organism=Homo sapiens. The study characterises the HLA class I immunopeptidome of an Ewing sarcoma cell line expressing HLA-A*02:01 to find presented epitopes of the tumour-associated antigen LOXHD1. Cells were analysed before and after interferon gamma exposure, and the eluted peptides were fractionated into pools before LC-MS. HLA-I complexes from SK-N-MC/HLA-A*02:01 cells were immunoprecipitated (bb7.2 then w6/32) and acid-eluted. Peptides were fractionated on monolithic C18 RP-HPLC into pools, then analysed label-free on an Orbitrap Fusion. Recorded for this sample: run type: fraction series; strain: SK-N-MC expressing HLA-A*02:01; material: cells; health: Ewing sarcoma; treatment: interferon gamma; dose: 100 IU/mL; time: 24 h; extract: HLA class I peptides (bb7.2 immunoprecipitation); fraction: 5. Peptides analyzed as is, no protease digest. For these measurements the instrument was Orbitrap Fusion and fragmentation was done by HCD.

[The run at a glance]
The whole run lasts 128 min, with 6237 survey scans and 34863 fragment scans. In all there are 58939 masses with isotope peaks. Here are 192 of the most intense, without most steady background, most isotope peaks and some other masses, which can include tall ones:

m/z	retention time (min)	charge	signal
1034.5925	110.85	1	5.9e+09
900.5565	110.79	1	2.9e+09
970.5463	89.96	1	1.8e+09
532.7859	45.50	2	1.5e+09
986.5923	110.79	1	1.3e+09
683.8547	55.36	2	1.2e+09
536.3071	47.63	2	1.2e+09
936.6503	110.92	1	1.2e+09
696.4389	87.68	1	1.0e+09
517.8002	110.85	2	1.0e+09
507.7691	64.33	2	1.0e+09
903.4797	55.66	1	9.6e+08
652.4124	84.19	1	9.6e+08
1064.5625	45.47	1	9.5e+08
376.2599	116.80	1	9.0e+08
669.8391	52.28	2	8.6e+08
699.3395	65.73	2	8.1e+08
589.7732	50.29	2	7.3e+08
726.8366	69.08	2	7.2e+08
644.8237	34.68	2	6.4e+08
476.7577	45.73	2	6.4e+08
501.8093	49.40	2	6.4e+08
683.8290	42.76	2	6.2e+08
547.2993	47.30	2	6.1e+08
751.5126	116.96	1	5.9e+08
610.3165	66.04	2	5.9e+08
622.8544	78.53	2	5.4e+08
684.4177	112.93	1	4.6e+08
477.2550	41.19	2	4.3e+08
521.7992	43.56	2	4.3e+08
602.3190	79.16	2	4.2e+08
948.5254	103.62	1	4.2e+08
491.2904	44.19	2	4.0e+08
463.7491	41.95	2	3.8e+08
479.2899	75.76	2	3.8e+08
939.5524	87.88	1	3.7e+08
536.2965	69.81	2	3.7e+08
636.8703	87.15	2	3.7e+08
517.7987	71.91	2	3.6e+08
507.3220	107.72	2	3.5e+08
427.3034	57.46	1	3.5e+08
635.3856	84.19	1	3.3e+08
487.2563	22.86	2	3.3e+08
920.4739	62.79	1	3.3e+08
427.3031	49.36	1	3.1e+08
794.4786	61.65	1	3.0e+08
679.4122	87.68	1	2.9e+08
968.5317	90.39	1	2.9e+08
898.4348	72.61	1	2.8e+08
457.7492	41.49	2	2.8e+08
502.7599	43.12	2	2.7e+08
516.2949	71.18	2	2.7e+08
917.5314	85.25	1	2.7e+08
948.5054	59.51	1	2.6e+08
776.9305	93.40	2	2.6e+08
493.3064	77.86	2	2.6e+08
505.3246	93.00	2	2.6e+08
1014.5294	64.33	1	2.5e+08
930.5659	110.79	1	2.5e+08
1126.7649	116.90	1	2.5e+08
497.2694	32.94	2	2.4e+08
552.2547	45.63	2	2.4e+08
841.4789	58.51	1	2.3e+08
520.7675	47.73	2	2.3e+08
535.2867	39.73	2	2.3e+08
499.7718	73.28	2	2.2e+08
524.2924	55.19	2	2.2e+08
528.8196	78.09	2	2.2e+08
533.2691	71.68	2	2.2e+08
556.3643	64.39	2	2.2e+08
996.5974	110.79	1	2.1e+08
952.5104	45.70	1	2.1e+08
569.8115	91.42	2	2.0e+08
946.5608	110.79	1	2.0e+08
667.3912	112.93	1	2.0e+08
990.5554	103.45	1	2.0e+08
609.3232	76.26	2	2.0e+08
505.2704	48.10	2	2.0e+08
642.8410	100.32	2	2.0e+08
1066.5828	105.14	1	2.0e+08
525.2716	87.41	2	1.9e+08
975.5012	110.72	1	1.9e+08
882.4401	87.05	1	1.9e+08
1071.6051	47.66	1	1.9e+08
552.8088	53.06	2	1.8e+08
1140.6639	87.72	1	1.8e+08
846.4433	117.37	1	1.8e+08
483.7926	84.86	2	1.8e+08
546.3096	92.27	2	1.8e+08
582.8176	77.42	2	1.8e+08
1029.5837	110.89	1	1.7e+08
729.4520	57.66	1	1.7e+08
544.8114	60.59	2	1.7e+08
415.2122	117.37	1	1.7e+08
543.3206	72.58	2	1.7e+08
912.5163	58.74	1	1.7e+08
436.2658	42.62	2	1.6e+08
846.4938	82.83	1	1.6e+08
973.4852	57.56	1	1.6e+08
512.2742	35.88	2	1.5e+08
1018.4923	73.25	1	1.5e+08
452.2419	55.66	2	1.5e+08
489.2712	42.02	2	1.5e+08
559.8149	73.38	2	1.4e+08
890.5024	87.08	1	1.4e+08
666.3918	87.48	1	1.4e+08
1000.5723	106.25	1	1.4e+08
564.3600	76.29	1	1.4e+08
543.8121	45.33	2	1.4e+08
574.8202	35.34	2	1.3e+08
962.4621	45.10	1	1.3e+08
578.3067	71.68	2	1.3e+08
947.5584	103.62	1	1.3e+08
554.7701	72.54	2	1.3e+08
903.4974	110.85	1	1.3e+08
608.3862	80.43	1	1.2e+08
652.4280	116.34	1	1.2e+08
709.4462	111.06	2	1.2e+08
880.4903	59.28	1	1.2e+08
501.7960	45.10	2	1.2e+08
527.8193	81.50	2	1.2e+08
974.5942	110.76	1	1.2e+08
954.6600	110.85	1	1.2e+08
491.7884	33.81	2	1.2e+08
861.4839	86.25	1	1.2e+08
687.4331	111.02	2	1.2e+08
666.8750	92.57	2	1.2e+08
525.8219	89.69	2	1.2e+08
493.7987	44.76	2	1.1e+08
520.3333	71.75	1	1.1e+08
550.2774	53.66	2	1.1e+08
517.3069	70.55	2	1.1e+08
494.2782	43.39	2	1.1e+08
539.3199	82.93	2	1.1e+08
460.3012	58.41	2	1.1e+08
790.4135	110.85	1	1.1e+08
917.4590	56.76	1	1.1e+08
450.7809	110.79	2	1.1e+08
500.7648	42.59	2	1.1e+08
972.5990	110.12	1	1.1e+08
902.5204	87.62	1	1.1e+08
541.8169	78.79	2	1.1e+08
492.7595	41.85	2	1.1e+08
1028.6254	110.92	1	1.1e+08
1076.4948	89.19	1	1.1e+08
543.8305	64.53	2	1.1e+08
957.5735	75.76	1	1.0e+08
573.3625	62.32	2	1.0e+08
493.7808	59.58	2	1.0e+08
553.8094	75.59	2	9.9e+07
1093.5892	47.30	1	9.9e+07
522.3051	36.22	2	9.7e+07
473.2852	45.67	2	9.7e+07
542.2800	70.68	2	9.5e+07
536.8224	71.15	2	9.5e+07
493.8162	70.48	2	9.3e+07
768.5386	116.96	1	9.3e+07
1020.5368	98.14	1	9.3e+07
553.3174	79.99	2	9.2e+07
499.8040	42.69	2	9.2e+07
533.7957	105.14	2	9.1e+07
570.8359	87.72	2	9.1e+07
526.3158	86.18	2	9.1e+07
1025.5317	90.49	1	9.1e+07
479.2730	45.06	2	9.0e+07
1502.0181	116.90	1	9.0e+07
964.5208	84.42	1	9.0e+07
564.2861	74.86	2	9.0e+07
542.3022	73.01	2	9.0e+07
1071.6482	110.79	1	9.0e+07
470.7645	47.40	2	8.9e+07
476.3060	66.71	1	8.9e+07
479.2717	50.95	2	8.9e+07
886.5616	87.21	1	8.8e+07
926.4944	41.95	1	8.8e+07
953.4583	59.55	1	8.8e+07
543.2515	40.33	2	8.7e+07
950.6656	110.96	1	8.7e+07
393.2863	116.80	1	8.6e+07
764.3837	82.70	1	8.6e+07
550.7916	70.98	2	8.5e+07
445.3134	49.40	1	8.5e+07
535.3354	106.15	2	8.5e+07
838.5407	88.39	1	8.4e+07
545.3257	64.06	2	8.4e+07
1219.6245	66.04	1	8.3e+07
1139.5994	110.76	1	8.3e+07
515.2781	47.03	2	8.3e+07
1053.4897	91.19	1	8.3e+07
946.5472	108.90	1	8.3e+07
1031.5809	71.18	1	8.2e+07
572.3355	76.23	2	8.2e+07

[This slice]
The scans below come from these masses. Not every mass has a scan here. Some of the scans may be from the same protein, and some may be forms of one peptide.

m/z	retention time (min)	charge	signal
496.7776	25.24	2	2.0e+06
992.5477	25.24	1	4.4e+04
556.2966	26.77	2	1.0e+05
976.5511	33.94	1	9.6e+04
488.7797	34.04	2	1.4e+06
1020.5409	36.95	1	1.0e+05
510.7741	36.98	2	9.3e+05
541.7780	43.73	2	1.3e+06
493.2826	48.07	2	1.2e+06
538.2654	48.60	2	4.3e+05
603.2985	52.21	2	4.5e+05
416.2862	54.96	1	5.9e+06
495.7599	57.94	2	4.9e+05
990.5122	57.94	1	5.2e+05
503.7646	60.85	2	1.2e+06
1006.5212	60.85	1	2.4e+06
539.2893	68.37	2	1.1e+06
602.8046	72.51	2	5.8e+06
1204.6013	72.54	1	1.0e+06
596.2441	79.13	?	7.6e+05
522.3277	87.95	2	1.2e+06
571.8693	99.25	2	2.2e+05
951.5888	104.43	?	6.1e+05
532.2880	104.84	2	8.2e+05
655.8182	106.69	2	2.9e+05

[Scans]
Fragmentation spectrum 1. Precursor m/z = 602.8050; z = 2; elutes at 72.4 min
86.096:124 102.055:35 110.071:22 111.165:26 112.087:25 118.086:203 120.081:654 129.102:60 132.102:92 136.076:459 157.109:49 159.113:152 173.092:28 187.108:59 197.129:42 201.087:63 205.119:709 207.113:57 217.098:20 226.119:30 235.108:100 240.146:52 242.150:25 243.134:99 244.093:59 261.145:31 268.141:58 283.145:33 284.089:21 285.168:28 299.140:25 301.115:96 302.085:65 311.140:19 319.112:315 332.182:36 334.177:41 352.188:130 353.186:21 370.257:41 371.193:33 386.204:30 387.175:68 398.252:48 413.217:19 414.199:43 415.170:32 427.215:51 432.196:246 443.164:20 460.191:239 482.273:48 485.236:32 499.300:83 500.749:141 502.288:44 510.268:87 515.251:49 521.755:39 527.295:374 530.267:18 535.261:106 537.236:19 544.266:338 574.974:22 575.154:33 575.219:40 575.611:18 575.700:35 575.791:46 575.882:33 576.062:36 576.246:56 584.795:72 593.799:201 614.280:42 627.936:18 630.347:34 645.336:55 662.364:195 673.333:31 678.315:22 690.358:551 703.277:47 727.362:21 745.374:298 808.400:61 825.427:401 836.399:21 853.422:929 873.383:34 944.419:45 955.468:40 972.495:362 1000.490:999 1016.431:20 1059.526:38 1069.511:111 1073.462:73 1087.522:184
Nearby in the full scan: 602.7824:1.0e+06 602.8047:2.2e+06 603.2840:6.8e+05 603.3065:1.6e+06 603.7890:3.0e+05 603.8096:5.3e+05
Putative peptide: RQIEYYFSV
Estimated confidence: 0.99
Alternative assignments: n/a
From: La-related protein 1 (LARP1, Q6PKG0) (or a close relative)
Assigned peaks: 118.086 y1, 205.119 y2, 352.188 y3, 515.251 y4, 678.315 y5, 285.168 b2, 398.252 b3, 527.295 b4, 690.358 b5, 853.422 b6, 427.215 b6 2+, 1000.490 b7, 500.749 b7 2+, 1087.522 b8, 544.266 b8 2+, 187.108 y2-H2O, 334.177 y3-H2O, 268.141 b2-NH3, 510.268 b4-NH3, 673.333 b5-NH3, 836.399 b6-NH3, 1069.511 b8-H2O, 535.261 b8-H2O 2+, 370.257 a3, 499.300 a4, 662.364 a5, 825.427 a6, 972.495 a7, 1059.526 a8, 593.799 precursor-H2O 2+, 207.113 int(FS-CO), 217.098 int(FS-H2O), 235.108 int(FS), 242.150 int(QI), 243.134 int(IE), 283.145 int(YF-CO), 311.140 int(YF), 371.193 int(QIE), 86.096 Imm-L/I, 102.055 Imm-E, 112.087 Imm-R-NH3, 120.081 Imm-F, 136.076 Imm-Y

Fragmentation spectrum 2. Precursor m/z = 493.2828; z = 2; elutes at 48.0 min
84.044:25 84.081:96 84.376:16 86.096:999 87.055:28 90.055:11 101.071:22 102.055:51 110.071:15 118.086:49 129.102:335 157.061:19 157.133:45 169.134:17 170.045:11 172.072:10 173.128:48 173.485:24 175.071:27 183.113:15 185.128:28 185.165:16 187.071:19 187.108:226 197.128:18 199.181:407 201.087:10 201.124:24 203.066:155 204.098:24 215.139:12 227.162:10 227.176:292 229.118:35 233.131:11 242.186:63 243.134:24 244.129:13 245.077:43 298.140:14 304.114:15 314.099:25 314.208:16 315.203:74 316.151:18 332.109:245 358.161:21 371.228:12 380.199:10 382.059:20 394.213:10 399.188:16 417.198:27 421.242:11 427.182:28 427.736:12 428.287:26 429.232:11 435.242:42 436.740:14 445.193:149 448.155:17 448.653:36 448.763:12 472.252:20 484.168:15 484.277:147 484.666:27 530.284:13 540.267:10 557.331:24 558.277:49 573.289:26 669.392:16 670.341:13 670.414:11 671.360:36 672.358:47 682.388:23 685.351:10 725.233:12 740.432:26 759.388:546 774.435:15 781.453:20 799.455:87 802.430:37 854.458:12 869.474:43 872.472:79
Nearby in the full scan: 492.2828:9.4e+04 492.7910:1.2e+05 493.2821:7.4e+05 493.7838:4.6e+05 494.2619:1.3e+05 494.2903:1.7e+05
Putative peptide: ILSDELKPA
Estimated confidence: 0.99
Alternative assignments: n/a
From: Phosphatidylinositol 4-kinase beta (PI4KB, Q9UBF8)
Assigned peaks: 90.055 y1, 187.108 y2, 315.203 y3, 428.287 y4, 557.331 y5, 672.358 y6, 759.388 y7, 380.199 y7 2+, 872.472 y8, 436.740 y8 2+, 227.176 b2, 314.208 b3, 429.232 b4, 558.277 b5, 671.360 b6, 799.455 b7, 448.763 b8 2+, 854.458 y8-H2O, 427.736 y8-H2O 2+, 540.267 b5-H2O, 781.453 b7-H2O, 199.181 a2, 530.284 a5, 484.277 precursor-H2O 2+, 173.128 int(LS-CO), 175.071 int(SD-CO), 183.113 int(LS-H2O), 201.124 int(LS), 203.066 int(SD), 215.139 int(EL-CO), 242.186 int(LK), 243.134 int(EL), 245.077 int(DE), 298.140 int(LSD-H2O), 314.099 int(SDE-H2O), 316.151 int(LSD), 332.109 int(SDE), 358.161 int(DEL), 371.228 int(ELK), 445.193 int(LSDE), 84.044 Imm-E-H2O, 84.081 Imm-K-NH3, 86.096 Imm-L/I, 102.055 Imm-E

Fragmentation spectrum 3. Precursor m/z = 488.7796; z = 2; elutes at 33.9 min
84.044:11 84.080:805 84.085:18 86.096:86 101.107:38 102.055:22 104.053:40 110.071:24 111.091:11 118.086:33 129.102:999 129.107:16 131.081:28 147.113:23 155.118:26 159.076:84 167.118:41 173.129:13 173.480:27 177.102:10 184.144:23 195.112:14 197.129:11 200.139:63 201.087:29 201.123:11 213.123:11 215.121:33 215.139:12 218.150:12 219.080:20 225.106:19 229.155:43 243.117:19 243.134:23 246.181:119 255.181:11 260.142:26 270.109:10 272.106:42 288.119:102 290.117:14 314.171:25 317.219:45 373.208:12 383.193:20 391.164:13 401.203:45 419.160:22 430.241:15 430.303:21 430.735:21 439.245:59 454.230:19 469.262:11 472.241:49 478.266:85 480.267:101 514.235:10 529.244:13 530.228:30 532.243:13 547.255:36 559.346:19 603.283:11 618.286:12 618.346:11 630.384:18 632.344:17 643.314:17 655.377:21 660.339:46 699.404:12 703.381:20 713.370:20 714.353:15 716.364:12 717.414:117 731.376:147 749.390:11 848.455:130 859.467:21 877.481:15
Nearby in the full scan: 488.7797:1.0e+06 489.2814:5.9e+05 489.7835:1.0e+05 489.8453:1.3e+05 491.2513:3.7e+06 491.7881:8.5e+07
Putative peptide: KMSAELAKV
Estimated confidence: 0.99
Alternative assignments: n/a
From: La-related protein 1 (LARP1, Q6PKG0)
Assigned peaks: 118.086 y1, 246.181 y2, 317.219 y3, 430.303 y4, 559.346 y5, 630.384 y6, 717.414 y7, 848.455 y8, 260.142 b2, 547.255 b5, 660.339 b6, 731.376 b7, 859.467 b8, 430.241 b8 2+, 229.155 y2-NH3, 699.404 y7-H2O, 243.117 b2-NH3, 529.244 b5-H2O, 530.228 b5-NH3, 643.314 b6-NH3, 713.370 b7-H2O, 714.353 b7-NH3, 101.107 a1, 632.344 a6, 703.381 a7, 480.267 precursor-NH3 2+, 270.109 int(SAE-H2O), 272.106 int(MSA-H2O), 288.119 int(SAE), 290.117 int(MSA), 314.171 int(AEL), 401.203 int(SAEL), 419.160 int(MSAE), 84.044 Imm-E-H2O, 84.080 Imm-K-NH3, 86.096 Imm-L/I, 102.055 Imm-E, 104.053 Imm-M

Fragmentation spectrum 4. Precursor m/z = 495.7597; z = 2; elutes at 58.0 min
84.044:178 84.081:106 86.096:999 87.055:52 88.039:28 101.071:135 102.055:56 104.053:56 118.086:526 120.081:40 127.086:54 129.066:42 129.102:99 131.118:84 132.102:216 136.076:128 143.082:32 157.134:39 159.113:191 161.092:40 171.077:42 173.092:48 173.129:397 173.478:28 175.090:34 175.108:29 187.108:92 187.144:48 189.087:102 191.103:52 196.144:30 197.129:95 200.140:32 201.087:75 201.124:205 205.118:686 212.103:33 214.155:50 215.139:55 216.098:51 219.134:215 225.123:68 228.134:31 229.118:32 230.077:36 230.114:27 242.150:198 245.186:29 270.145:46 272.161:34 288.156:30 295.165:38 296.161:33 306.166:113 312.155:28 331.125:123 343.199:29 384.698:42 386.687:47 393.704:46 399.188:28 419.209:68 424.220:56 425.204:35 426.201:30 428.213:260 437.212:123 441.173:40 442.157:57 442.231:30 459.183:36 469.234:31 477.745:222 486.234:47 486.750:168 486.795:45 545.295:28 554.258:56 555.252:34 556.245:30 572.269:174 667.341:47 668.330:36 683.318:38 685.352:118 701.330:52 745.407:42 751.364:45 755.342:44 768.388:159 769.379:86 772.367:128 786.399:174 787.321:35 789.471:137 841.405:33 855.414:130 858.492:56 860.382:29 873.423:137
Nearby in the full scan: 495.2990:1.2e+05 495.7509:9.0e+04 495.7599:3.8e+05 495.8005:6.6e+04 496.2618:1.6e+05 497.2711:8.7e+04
Putative peptide: LQTNDLTSV
Estimated confidence: 0.99
Alternative assignments: n/a
From: Microspherule protein 1 (MCRS1, Q96EZ8)
Assigned peaks: 118.086 y1, 205.118 y2, 306.166 y3, 242.150 b2, 343.199 b3, 572.269 b5, 685.352 b6, 786.399 b7, 187.108 y2-H2O, 288.156 y3-H2O, 225.123 b2-NH3, 554.258 b5-H2O, 667.341 b6-H2O, 668.330 b6-NH3, 768.388 b7-H2O, 769.379 b7-NH3, 855.414 b8-H2O, 214.155 a2, 486.750 precursor-H2O 2+, 161.092 int(TS-CO), 171.077 int(TS-H2O), 187.144 int(LT-CO), 189.087 int(TS), 197.129 int(LT-H2O), 201.124 int(DL-CO), 212.103 int(QT-H2O), 215.139 int(LT), 216.098 int(TN), 229.118 int(DL), 230.077 int(ND), 230.114 int(QT), 331.125 int(TND), 459.183 int(QTND), 84.044 Imm-Q-NH3, 86.096 Imm-L/I, 87.055 Imm-N, 88.039 Imm-D, 101.071 Imm-Q

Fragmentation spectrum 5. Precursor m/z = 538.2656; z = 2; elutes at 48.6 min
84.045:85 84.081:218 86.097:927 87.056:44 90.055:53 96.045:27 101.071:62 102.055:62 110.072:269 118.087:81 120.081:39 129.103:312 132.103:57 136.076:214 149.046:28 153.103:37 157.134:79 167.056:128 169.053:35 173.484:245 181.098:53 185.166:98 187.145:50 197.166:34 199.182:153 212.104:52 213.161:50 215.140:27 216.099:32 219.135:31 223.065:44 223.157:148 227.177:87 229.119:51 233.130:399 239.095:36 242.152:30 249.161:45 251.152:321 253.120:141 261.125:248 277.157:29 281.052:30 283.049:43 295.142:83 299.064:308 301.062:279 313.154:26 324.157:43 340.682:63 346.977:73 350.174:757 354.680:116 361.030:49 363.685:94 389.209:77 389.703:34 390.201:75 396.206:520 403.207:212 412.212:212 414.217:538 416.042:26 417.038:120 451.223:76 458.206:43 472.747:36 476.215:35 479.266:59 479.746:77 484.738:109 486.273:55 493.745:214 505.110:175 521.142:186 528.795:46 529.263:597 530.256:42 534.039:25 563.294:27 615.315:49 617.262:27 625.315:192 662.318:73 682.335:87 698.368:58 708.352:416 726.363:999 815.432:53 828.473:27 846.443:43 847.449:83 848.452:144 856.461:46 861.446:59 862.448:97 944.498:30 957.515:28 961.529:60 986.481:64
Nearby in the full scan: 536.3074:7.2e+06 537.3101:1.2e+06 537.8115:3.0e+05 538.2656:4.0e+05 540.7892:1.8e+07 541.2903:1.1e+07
Putative peptide: HLYPNTPYA
Estimated confidence: 0.99
Alternative assignments: n/a
From: DNA repair nuclease/redox regulator APEX1 (APEX1, P27695)
Assigned peaks: 90.055 y1, 253.120 y2, 350.174 y3, 451.223 y4, 662.318 y6, 251.152 b2, 414.217 b3, 625.315 b5, 726.363 b6, 363.685 b6 2+, 412.212 b7 2+, 986.481 b8, 493.745 b8 2+, 396.206 b3-H2O, 708.352 b6-H2O, 354.680 b6-H2O 2+, 403.207 b7-H2O 2+, 484.738 b8-H2O 2+, 223.157 a2, 698.368 a6, 529.263 precursor-H2O 2+, 212.104 int(PN), 216.099 int(NT), 233.130 int(YP-CO), 249.161 int(LY-CO), 261.125 int(YP), 277.157 int(LY), 295.142 int(PNT-H2O), 313.154 int(PNT), 476.215 int(YPNT), 86.097 Imm-L/I, 87.056 Imm-N, 110.072 Imm-H, 136.076 Imm-Y

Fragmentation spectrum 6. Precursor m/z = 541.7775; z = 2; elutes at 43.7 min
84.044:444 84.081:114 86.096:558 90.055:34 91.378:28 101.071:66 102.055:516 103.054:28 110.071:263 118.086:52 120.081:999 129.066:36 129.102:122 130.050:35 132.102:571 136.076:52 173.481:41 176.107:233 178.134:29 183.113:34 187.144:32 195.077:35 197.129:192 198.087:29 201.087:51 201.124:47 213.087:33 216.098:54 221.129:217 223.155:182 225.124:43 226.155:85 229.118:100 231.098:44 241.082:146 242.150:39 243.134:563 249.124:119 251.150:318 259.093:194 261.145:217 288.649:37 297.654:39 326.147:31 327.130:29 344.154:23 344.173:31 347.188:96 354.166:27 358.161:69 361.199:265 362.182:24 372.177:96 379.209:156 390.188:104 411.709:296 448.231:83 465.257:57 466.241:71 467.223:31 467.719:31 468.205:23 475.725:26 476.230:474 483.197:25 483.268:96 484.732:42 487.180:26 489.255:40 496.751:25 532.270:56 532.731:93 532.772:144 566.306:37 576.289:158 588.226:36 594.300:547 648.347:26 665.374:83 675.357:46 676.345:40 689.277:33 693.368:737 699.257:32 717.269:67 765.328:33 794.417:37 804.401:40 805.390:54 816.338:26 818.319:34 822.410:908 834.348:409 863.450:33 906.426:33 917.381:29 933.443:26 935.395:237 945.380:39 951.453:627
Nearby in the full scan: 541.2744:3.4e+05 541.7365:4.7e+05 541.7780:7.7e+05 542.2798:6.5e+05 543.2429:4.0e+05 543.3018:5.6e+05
Putative peptide: HLQSQVEEL
Estimated confidence: 0.99
Alternative assignments: n/a
From: Cerebellar degeneration-related protein 2 (CDR2, Q01850)
Assigned peaks: 132.102 y1, 261.145 y2, 390.188 y3, 489.255 y4, 251.150 b2, 379.209 b3, 466.241 b4, 594.300 b5, 297.654 b5 2+, 693.368 b6, 347.188 b6 2+, 822.410 b7, 411.709 b7 2+, 951.453 b8, 476.230 b8 2+, 243.134 y2-H2O, 372.177 y3-H2O, 361.199 b3-H2O, 362.182 b3-NH3, 448.231 b4-H2O, 576.289 b5-H2O, 288.649 b5-H2O 2+, 675.357 b6-H2O, 676.345 b6-NH3, 804.401 b7-H2O, 805.390 b7-NH3, 933.443 b8-H2O, 467.223 b8-H2O 2+, 467.719 b8-NH3 2+, 223.155 a2, 566.306 a5, 665.374 a6, 794.417 a7, 532.772 precursor-H2O 2+, 198.087 int(QS-H2O), 201.124 int(VE-CO), 216.098 int(QS), 229.118 int(VE), 231.098 int(EE-CO), 241.082 int(EE-H2O), 242.150 int(LQ), 259.093 int(EE), 326.147 int(QSQ-H2O), 344.154 int(QSQ), 358.161 int(VEE), 84.044 Imm-E-H2O, 86.096 Imm-L/I, 101.071 Imm-Q, 102.055 Imm-E, 110.071 Imm-H

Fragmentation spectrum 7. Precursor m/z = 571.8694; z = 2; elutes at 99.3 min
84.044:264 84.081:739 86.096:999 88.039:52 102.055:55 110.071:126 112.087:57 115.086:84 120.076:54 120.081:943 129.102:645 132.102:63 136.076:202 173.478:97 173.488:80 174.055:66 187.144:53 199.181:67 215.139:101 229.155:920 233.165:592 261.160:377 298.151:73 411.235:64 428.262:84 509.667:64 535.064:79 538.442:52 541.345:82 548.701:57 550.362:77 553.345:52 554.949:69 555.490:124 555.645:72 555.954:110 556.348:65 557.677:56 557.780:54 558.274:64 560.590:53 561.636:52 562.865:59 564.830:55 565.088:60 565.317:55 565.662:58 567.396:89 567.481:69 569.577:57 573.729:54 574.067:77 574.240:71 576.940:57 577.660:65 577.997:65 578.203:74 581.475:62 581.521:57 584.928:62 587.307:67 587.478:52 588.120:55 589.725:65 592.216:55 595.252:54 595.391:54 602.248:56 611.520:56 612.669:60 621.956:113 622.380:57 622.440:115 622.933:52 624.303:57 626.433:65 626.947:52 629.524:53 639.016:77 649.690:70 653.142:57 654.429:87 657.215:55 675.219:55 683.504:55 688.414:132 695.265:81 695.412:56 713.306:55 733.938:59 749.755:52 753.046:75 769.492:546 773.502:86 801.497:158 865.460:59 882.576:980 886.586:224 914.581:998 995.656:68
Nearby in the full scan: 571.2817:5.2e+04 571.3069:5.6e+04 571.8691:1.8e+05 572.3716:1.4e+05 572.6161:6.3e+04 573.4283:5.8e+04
Putative peptide: FILGITIRPL
Estimated confidence: 0.80
Alternative assignments: n/a
From: Sodium/hydrogen exchanger 2 (SLC9A2, Q9UBY0), if the peptide is right
Assigned peaks: 132.102 y1, 229.155 y2, 769.492 y7, 882.576 y8, 995.656 y9, 261.160 b2, 914.581 b8, 233.165 a2, 886.586 a8, 562.865 precursor-H2O 2+, 187.144 int(IT-CO), 215.139 int(IT), 86.096 Imm-L/I, 112.087 Imm-R-NH3, 120.081 Imm-F

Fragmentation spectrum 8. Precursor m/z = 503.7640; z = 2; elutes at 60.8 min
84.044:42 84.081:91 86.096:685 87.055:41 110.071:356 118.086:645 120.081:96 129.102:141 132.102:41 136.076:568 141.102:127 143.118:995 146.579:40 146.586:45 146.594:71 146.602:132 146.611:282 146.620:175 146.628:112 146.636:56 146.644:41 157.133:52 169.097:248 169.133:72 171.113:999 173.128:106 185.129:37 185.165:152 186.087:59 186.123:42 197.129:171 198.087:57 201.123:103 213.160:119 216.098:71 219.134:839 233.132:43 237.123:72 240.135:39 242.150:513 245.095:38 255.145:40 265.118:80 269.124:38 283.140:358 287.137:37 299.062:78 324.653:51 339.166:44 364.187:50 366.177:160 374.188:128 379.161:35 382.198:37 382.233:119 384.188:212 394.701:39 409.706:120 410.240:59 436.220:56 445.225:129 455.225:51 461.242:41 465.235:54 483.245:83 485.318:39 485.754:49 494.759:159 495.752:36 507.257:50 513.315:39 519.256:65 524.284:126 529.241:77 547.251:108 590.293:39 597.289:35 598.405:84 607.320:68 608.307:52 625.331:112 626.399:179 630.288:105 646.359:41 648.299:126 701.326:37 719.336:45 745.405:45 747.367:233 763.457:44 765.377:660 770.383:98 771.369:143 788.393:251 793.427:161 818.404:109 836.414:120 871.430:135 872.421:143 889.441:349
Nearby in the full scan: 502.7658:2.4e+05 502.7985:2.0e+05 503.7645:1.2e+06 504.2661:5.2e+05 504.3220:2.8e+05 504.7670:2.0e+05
Putative peptide: GLAPANTYTV
Estimated confidence: 0.99
Alternative assignments: n/a
From: Forkhead box protein K2 (FOXK2, Q01167)
Assigned peaks: 118.086 y1, 219.134 y2, 382.198 y3, 483.245 y4, 597.289 y5, 765.377 y7, 836.414 y8, 171.113 b2, 242.150 b3, 410.240 b5, 524.284 b6, 625.331 b7, 788.393 b8, 889.441 b9, 201.123 y2-H2O, 364.187 y3-H2O, 465.235 y4-H2O, 747.367 y7-H2O, 818.404 y8-H2O, 507.257 b6-NH3, 607.320 b7-H2O, 608.307 b7-NH3, 770.383 b8-H2O, 771.369 b8-NH3, 871.430 b9-H2O, 872.421 b9-NH3, 143.118 a2, 494.759 precursor-H2O 2+, 141.102 int(AP-CO), 157.133 int(LA-CO), 169.097 int(AP), 185.129 int(LA), 186.087 int(AN), 198.087 int(NT-H2O), 216.098 int(NT), 237.123 int(TY-CO), 240.135 int(APA), 265.118 int(TY), 269.124 int(ANT-H2O), 283.140 int(PAN), 287.137 int(ANT), 379.161 int(NTY), 384.188 int(PANT), 547.251 int(PANTY), 648.299 int(PANTYT), 86.096 Imm-L/I, 87.055 Imm-N, 136.076 Imm-Y

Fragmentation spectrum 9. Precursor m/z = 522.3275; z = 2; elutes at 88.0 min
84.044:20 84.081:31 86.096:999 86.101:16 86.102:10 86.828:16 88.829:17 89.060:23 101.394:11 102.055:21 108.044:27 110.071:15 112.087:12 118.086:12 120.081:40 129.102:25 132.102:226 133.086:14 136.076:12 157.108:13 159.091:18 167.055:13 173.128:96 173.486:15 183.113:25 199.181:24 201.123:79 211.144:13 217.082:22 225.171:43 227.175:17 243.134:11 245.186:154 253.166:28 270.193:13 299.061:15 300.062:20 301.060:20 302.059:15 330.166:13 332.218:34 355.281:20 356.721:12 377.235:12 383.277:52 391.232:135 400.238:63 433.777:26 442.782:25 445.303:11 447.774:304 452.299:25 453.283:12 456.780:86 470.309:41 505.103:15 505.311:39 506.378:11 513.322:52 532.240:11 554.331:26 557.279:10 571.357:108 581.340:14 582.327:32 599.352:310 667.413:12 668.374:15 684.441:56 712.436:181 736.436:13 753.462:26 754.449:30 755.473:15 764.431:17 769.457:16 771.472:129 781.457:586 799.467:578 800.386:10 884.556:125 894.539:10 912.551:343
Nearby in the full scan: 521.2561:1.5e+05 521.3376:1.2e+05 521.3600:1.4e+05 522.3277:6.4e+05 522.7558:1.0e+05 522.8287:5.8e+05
Putative peptide: RLISELSLL
Estimated confidence: 0.99
Alternative assignments: n/a
From: Phosphatidylinositol 4-kinase beta (PI4KB, Q9UBF8)
Assigned peaks: 132.102 y1, 245.186 y2, 332.218 y3, 445.303 y4, 270.193 b2, 383.277 b3, 470.309 b4, 599.352 b5, 712.436 b6, 356.721 b6 2+, 799.467 b7, 400.238 b7 2+, 912.551 b8, 456.780 b8 2+, 227.175 y2-H2O, 253.166 b2-NH3, 452.299 b4-H2O, 453.283 b4-NH3, 581.340 b5-H2O, 582.327 b5-NH3, 781.457 b7-H2O, 391.232 b7-H2O 2+, 894.539 b8-H2O, 447.774 b8-H2O 2+, 355.281 a3, 571.357 a5, 684.441 a6, 771.472 a7, 884.556 a8, 513.322 precursor-H2O 2+, 173.128 int(IS-CO), 183.113 int(IS-H2O), 201.123 int(IS), 217.082 int(SE), 243.134 int(EL), 330.166 int(ISE), 84.044 Imm-E-H2O, 86.096 Imm-L/I, 102.055 Imm-E, 112.087 Imm-R-NH3

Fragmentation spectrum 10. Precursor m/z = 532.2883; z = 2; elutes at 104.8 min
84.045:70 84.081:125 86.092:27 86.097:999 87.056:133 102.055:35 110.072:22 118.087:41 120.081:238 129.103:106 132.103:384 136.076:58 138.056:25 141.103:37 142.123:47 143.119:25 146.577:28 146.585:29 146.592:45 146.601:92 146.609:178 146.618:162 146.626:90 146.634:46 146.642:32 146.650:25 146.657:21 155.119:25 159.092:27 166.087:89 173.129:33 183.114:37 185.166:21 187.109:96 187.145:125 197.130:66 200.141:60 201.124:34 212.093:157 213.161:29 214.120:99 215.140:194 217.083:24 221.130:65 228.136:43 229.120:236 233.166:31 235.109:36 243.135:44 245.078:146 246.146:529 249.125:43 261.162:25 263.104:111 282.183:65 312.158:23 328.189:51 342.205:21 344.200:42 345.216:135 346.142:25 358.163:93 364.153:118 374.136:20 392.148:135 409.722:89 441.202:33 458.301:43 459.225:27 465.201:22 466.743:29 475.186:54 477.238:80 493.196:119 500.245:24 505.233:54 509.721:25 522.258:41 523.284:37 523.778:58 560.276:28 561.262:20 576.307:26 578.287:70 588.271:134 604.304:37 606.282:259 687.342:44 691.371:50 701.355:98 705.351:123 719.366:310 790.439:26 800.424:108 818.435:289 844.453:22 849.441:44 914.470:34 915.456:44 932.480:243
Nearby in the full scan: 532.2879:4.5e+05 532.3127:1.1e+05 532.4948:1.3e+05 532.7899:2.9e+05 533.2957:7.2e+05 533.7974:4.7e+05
Putative peptide: no peptide assigned

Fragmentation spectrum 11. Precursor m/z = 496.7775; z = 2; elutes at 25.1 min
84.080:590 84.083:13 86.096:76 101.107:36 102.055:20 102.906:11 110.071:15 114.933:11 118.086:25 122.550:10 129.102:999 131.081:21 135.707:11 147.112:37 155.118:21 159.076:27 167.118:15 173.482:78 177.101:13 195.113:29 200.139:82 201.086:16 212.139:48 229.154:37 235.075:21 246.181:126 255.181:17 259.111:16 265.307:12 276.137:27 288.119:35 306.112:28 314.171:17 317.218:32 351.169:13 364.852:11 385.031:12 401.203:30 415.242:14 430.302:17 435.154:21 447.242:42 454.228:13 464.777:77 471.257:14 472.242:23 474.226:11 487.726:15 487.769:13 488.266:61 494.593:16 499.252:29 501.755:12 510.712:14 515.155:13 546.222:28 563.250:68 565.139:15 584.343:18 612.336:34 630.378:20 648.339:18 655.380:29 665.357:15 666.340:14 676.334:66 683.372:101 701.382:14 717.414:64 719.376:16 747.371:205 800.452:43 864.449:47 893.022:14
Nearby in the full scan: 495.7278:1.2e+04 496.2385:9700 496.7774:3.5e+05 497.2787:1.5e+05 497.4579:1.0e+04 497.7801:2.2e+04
Compared with scan 3, this peptide measures about 16.00 Da heavier. Recurring here: that scan's y1, y2, y3, y4, y6 and y7. Moved by the same mass: scan 3's b2 to 276.137, b5 to 563.250, b6 to 676.334, b7 to 747.371, y8 to 864.449.
Putative peptide: KM[Oxidation]SAELAKV
Estimated confidence: 0.99
Alternative assignments: n/a
From: La-related protein 1 (LARP1, Q6PKG0)
Assigned peaks: 118.086 y1, 246.181 y2, 317.218 y3, 430.302 y4, 630.378 y6, 717.414 y7, 864.449 y8, 276.137 b2, 563.250 b5, 676.334 b6, 747.371 b7, 229.154 y2-NH3, 800.452 y8-CH4SO, 212.139 b2-CH4SO, 259.111 b2-NH3, 499.252 b5-CH4SO, 546.222 b5-NH3, 612.336 b6-CH4SO, 683.372 b7-CH4SO, 101.107 a1, 648.339 a6, 719.376 a7, 464.777 precursor-CH4SO 2+, 487.769 precursor-H2O 2+, 488.266 precursor-NH3 2+, 288.119 int(SAE), 306.112 int(M[Oxidation]SA), 314.171 int(AEL), 401.203 int(SAEL), 435.154 int(M[Oxidation]SAE), 84.080 Imm-K-NH3, 86.096 Imm-L/I, 102.055 Imm-E

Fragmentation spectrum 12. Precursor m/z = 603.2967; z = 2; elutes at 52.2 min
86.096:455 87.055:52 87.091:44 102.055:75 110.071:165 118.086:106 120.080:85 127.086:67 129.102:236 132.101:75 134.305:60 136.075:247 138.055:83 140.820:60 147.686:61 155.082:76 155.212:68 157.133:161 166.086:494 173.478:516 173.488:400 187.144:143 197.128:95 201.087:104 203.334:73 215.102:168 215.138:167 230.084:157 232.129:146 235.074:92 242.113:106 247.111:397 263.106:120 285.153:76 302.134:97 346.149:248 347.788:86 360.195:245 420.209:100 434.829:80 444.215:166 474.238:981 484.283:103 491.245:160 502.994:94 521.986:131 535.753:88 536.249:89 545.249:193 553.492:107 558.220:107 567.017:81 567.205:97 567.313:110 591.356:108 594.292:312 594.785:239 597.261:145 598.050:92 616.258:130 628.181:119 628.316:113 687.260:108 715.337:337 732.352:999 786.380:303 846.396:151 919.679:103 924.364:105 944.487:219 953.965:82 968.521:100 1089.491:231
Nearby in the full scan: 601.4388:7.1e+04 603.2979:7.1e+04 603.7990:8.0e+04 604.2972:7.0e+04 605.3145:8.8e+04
Putative peptide: VM[Oxidation]LNPGSATSNV
Estimated confidence: 0.99
Alternative assignments: n/a
From: E3 ubiquitin-protein ligase TRIM22 (TRIM22, Q8IYM9)
Assigned peaks: 118.086 y1, 232.129 y2, 420.209 y4, 491.245 y5, 732.352 y8, 846.396 y9, 247.111 b2, 360.195 b3, 474.238 b4, 628.316 b6, 715.337 b7, 786.380 b8, 215.102 y2-NH3, 302.134 y3-NH3, 1089.491 y11-NH3, 594.292 precursor-H2O 2+, 594.785 precursor-NH3 2+, 127.086 int(PG-CO), 155.082 int(PG), 242.113 int(PGS), 86.096 Imm-L/I, 87.055 Imm-N

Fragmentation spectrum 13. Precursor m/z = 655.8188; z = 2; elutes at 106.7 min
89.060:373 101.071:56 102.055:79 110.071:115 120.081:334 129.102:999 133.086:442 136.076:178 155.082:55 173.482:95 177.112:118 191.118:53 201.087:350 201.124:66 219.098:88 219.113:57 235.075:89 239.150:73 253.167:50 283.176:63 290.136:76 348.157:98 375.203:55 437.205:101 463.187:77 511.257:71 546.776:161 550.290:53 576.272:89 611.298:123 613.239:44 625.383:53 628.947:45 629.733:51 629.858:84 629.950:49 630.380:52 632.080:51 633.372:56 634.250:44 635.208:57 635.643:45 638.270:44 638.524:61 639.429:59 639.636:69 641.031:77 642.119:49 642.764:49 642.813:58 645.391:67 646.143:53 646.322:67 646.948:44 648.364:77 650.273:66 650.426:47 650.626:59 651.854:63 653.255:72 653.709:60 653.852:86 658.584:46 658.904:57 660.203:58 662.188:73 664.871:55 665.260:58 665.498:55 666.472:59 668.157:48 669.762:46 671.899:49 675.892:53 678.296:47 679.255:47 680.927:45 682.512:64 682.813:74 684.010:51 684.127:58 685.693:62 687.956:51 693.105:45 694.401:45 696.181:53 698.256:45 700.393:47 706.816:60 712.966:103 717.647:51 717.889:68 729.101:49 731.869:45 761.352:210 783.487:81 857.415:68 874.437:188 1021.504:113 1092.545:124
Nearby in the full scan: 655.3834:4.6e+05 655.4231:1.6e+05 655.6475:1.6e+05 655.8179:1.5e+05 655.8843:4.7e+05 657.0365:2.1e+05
Putative peptide: SM[Oxidation]LDINALFAEA
Estimated confidence: 0.99
Alternative assignments: n/a
From: Biogenesis of lysosome-related organelles complex 1 subunit 6 (BLOC1S6, Q9UL45)
Assigned peaks: 219.098 y2, 290.136 y3, 437.205 y4, 550.290 y5, 235.075 b2, 348.157 b3, 463.187 b4, 576.272 b5, 761.352 b7, 874.437 b8, 1021.504 b9, 1092.545 b10, 201.087 y2-H2O, 857.415 b8-NH3, 102.055 Imm-E, 120.081 Imm-F

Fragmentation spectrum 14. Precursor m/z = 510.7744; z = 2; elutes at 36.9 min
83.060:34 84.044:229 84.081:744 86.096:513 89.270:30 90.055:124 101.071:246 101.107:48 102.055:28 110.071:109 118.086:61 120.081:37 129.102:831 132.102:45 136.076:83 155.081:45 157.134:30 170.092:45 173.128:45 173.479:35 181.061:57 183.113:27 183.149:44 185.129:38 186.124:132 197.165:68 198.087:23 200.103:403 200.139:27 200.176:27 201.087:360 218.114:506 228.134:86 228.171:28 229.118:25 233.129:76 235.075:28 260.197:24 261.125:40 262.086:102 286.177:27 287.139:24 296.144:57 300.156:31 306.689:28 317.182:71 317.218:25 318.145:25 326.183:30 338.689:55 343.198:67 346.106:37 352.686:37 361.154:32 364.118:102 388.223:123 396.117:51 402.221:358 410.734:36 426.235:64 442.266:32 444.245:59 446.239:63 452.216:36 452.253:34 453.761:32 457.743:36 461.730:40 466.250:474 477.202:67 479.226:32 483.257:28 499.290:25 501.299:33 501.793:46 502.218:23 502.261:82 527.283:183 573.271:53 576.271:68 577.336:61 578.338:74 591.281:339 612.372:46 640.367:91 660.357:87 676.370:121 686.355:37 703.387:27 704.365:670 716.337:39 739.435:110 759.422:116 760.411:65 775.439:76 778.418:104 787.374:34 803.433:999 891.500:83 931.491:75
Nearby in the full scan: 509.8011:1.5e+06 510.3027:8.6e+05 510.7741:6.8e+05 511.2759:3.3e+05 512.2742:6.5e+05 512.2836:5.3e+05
Putative peptide: KVDTM[Oxidation]IVQA
Estimated confidence: 0.99
Alternative assignments: n/a
From: Nucleolar protein 58 (NOP58, Q9Y2X3)
Assigned peaks: 90.055 y1, 218.114 y2, 317.182 y3, 228.171 b2, 343.198 b3, 444.245 b4, 591.281 b5, 296.144 b5 2+, 704.365 b6, 352.686 b6 2+, 803.433 b7, 402.221 b7 2+, 931.491 b8, 466.250 b8 2+, 200.103 y2-H2O, 201.087 y2-NH3, 300.156 y3-NH3, 426.235 b4-H2O, 527.283 b5-CH4SO, 573.271 b5-H2O, 287.139 b5-H2O 2+, 640.367 b6-CH4SO, 686.355 b6-H2O, 739.435 b7-CH4SO, 101.107 a1, 200.176 a2, 676.370 a6, 775.439 a7, 502.261 precursor-NH3 2+, 200.139 int(VQ-CO), 228.134 int(VQ), 261.125 int(M[Oxidation]I), 346.106 int(DTM[Oxidation]-H2O), 364.118 int(DTM[Oxidation]), 477.202 int(DTM[Oxidation]I), 84.044 Imm-Q-NH3, 84.081 Imm-K-NH3, 86.096 Imm-L/I, 101.071 Imm-Q

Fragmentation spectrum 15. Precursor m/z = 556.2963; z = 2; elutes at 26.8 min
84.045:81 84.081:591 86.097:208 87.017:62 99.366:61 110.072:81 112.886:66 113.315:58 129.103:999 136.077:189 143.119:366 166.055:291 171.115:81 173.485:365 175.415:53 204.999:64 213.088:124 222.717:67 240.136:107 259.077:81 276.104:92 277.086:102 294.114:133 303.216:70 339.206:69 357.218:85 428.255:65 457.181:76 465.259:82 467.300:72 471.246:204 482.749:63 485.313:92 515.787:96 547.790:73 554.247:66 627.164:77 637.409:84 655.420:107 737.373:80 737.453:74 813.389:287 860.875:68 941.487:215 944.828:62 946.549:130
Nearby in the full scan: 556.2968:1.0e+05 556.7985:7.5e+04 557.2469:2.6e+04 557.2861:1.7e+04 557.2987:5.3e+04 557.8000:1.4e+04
Putative peptide: GLKEKVYQM[Oxidation]
Estimated confidence: 0.99
Alternative assignments: n/a
From: Receptor-interacting serine/threonine-protein kinase 1 (RIPK1, Q13546)
Assigned peaks: 166.055 y1, 294.114 y2, 457.181 y3, 813.389 y6, 941.487 y7, 471.246 y7 2+, 171.115 b2, 428.255 b4, 655.420 b6, 946.549 b8, 276.104 y2-H2O, 277.086 y2-NH3, 637.409 b6-H2O, 465.259 b8-NH3 2+, 143.119 a2, 547.790 precursor-NH3 2+, 339.206 int(EKV-H2O), 357.218 int(EKV), 485.313 int(KEKV), 84.045 Imm-E-H2O, 84.081 Imm-K-NH3, 86.097 Imm-L/I, 136.077 Imm-Y

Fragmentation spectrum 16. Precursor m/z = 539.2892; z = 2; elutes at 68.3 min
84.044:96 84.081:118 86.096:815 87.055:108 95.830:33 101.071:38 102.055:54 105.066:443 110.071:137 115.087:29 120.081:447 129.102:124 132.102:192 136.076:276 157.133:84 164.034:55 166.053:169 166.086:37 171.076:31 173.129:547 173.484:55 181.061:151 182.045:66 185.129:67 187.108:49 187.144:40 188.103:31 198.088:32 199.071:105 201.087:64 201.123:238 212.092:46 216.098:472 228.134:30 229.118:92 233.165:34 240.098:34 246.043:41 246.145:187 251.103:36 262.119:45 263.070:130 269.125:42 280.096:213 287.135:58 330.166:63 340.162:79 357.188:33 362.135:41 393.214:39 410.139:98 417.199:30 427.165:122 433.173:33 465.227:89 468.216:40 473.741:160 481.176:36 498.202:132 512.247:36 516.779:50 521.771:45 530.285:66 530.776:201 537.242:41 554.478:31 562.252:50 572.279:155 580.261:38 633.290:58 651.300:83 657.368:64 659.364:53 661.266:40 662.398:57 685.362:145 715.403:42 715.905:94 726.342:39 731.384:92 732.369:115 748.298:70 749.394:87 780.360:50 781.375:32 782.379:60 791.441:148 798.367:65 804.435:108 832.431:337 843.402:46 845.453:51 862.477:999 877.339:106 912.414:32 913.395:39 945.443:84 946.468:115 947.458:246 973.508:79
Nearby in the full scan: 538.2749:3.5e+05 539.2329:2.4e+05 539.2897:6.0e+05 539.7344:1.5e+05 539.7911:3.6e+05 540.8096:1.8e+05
Putative peptide: SQAERLFNL
Estimated confidence: 0.99
Alternative assignments: n/a
From: DnaJ homolog subfamily C member 11 (DNAJC11, Q9NVH1)
Assigned peaks: 132.102 y1, 246.145 y2, 393.214 y3, 662.398 y5, 791.441 y6, 862.477 y7, 216.098 b2, 287.135 b3, 572.279 b5, 685.362 b6, 832.431 b7, 946.468 b8, 473.741 b8 2+, 228.134 y2-H2O, 229.118 y2-NH3, 845.453 y7-NH3, 973.508 y8-NH3, 198.088 b2-H2O, 199.071 b2-NH3, 269.125 b3-H2O, 465.227 b8-NH3 2+, 188.103 a2, 657.368 a6, 804.435 a7, 530.285 precursor-H2O 2+, 530.776 precursor-NH3 2+, 201.087 int(AE), 262.119 int(FN), 357.188 int(AER), 84.044 Imm-E-H2O, 86.096 Imm-L/I, 87.055 Imm-N, 101.071 Imm-Q, 102.055 Imm-E, 120.081 Imm-F
Probably co-isolated: SLESYAFNM[Oxidation], charge 2, m/z 539.23; its peaks: 166.053 y1, 201.123 b2, 280.096 y2, 330.166 b3, 417.199 b4, 427.165 y3, 498.202 y4, 580.261 b5, 651.300 b6, 661.266 y5, 748.298 y6, 798.367 b7, 877.339 y7, 912.414 b8

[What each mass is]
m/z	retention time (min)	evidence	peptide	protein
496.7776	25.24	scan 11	KM[Oxidation]SAELAKV	LARP1
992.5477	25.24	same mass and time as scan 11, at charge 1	KM[Oxidation]SAELAKV	LARP1
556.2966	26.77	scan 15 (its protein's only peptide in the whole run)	GLKEKVYQM[Oxidation]	RIPK1 (rests on one peptide)
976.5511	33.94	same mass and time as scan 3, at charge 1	KMSAELAKV	LARP1
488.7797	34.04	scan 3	KMSAELAKV	LARP1
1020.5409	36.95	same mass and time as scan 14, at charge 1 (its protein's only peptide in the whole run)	KVDTM[Oxidation]IVQA	NOP58 (rests on one peptide)
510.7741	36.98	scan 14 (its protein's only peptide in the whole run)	KVDTM[Oxidation]IVQA	NOP58 (rests on one peptide)
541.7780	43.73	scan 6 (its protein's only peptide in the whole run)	HLQSQVEEL	CDR2 (rests on one peptide)
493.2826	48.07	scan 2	ILSDELKPA	PI4KB
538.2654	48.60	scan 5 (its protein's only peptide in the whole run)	HLYPNTPYA	APEX1 (rests on one peptide)
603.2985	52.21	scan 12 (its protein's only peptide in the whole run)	VM[Oxidation]LNPGSATSNV	TRIM22 (rests on one peptide)
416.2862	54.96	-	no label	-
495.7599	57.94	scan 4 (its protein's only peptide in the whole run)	LQTNDLTSV	MCRS1 (rests on one peptide)
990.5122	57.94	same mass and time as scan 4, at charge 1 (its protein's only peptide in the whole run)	LQTNDLTSV	MCRS1 (rests on one peptide)
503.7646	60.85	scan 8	GLAPANTYTV	FOXK2
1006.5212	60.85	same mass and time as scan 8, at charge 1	GLAPANTYTV	FOXK2
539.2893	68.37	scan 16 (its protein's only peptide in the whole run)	SQAERLFNL	DNAJC11 (rests on one peptide)
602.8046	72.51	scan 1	RQIEYYFSV	LARP1 (or a close relative)
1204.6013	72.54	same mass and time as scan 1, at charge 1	RQIEYYFSV	LARP1 (or a close relative)
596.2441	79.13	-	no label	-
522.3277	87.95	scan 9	RLISELSLL	PI4KB
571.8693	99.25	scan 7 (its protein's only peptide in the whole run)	FILGITIRPL (uncertain)	SLC9A2, if the peptide is right (rests on one peptide)
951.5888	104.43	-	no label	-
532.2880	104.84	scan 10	no label	-
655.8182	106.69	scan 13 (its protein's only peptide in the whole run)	SM[Oxidation]LDINALFAEA	BLOC1S6 (rests on one peptide)

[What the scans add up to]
- Scans 1, 3 and 11: 2 peptides of La-related protein 1 (LARP1, Q6PKG0). These scans cover residues 409-417 and 670-678 of its 1096 residues. 1 of the peptides could also come from a close relative.
- Scans 2 and 9: 2 peptides of Phosphatidylinositol 4-kinase beta (PI4KB, Q9UBF8). These scans cover residues 240-248 and 351-359 of its 816 residues.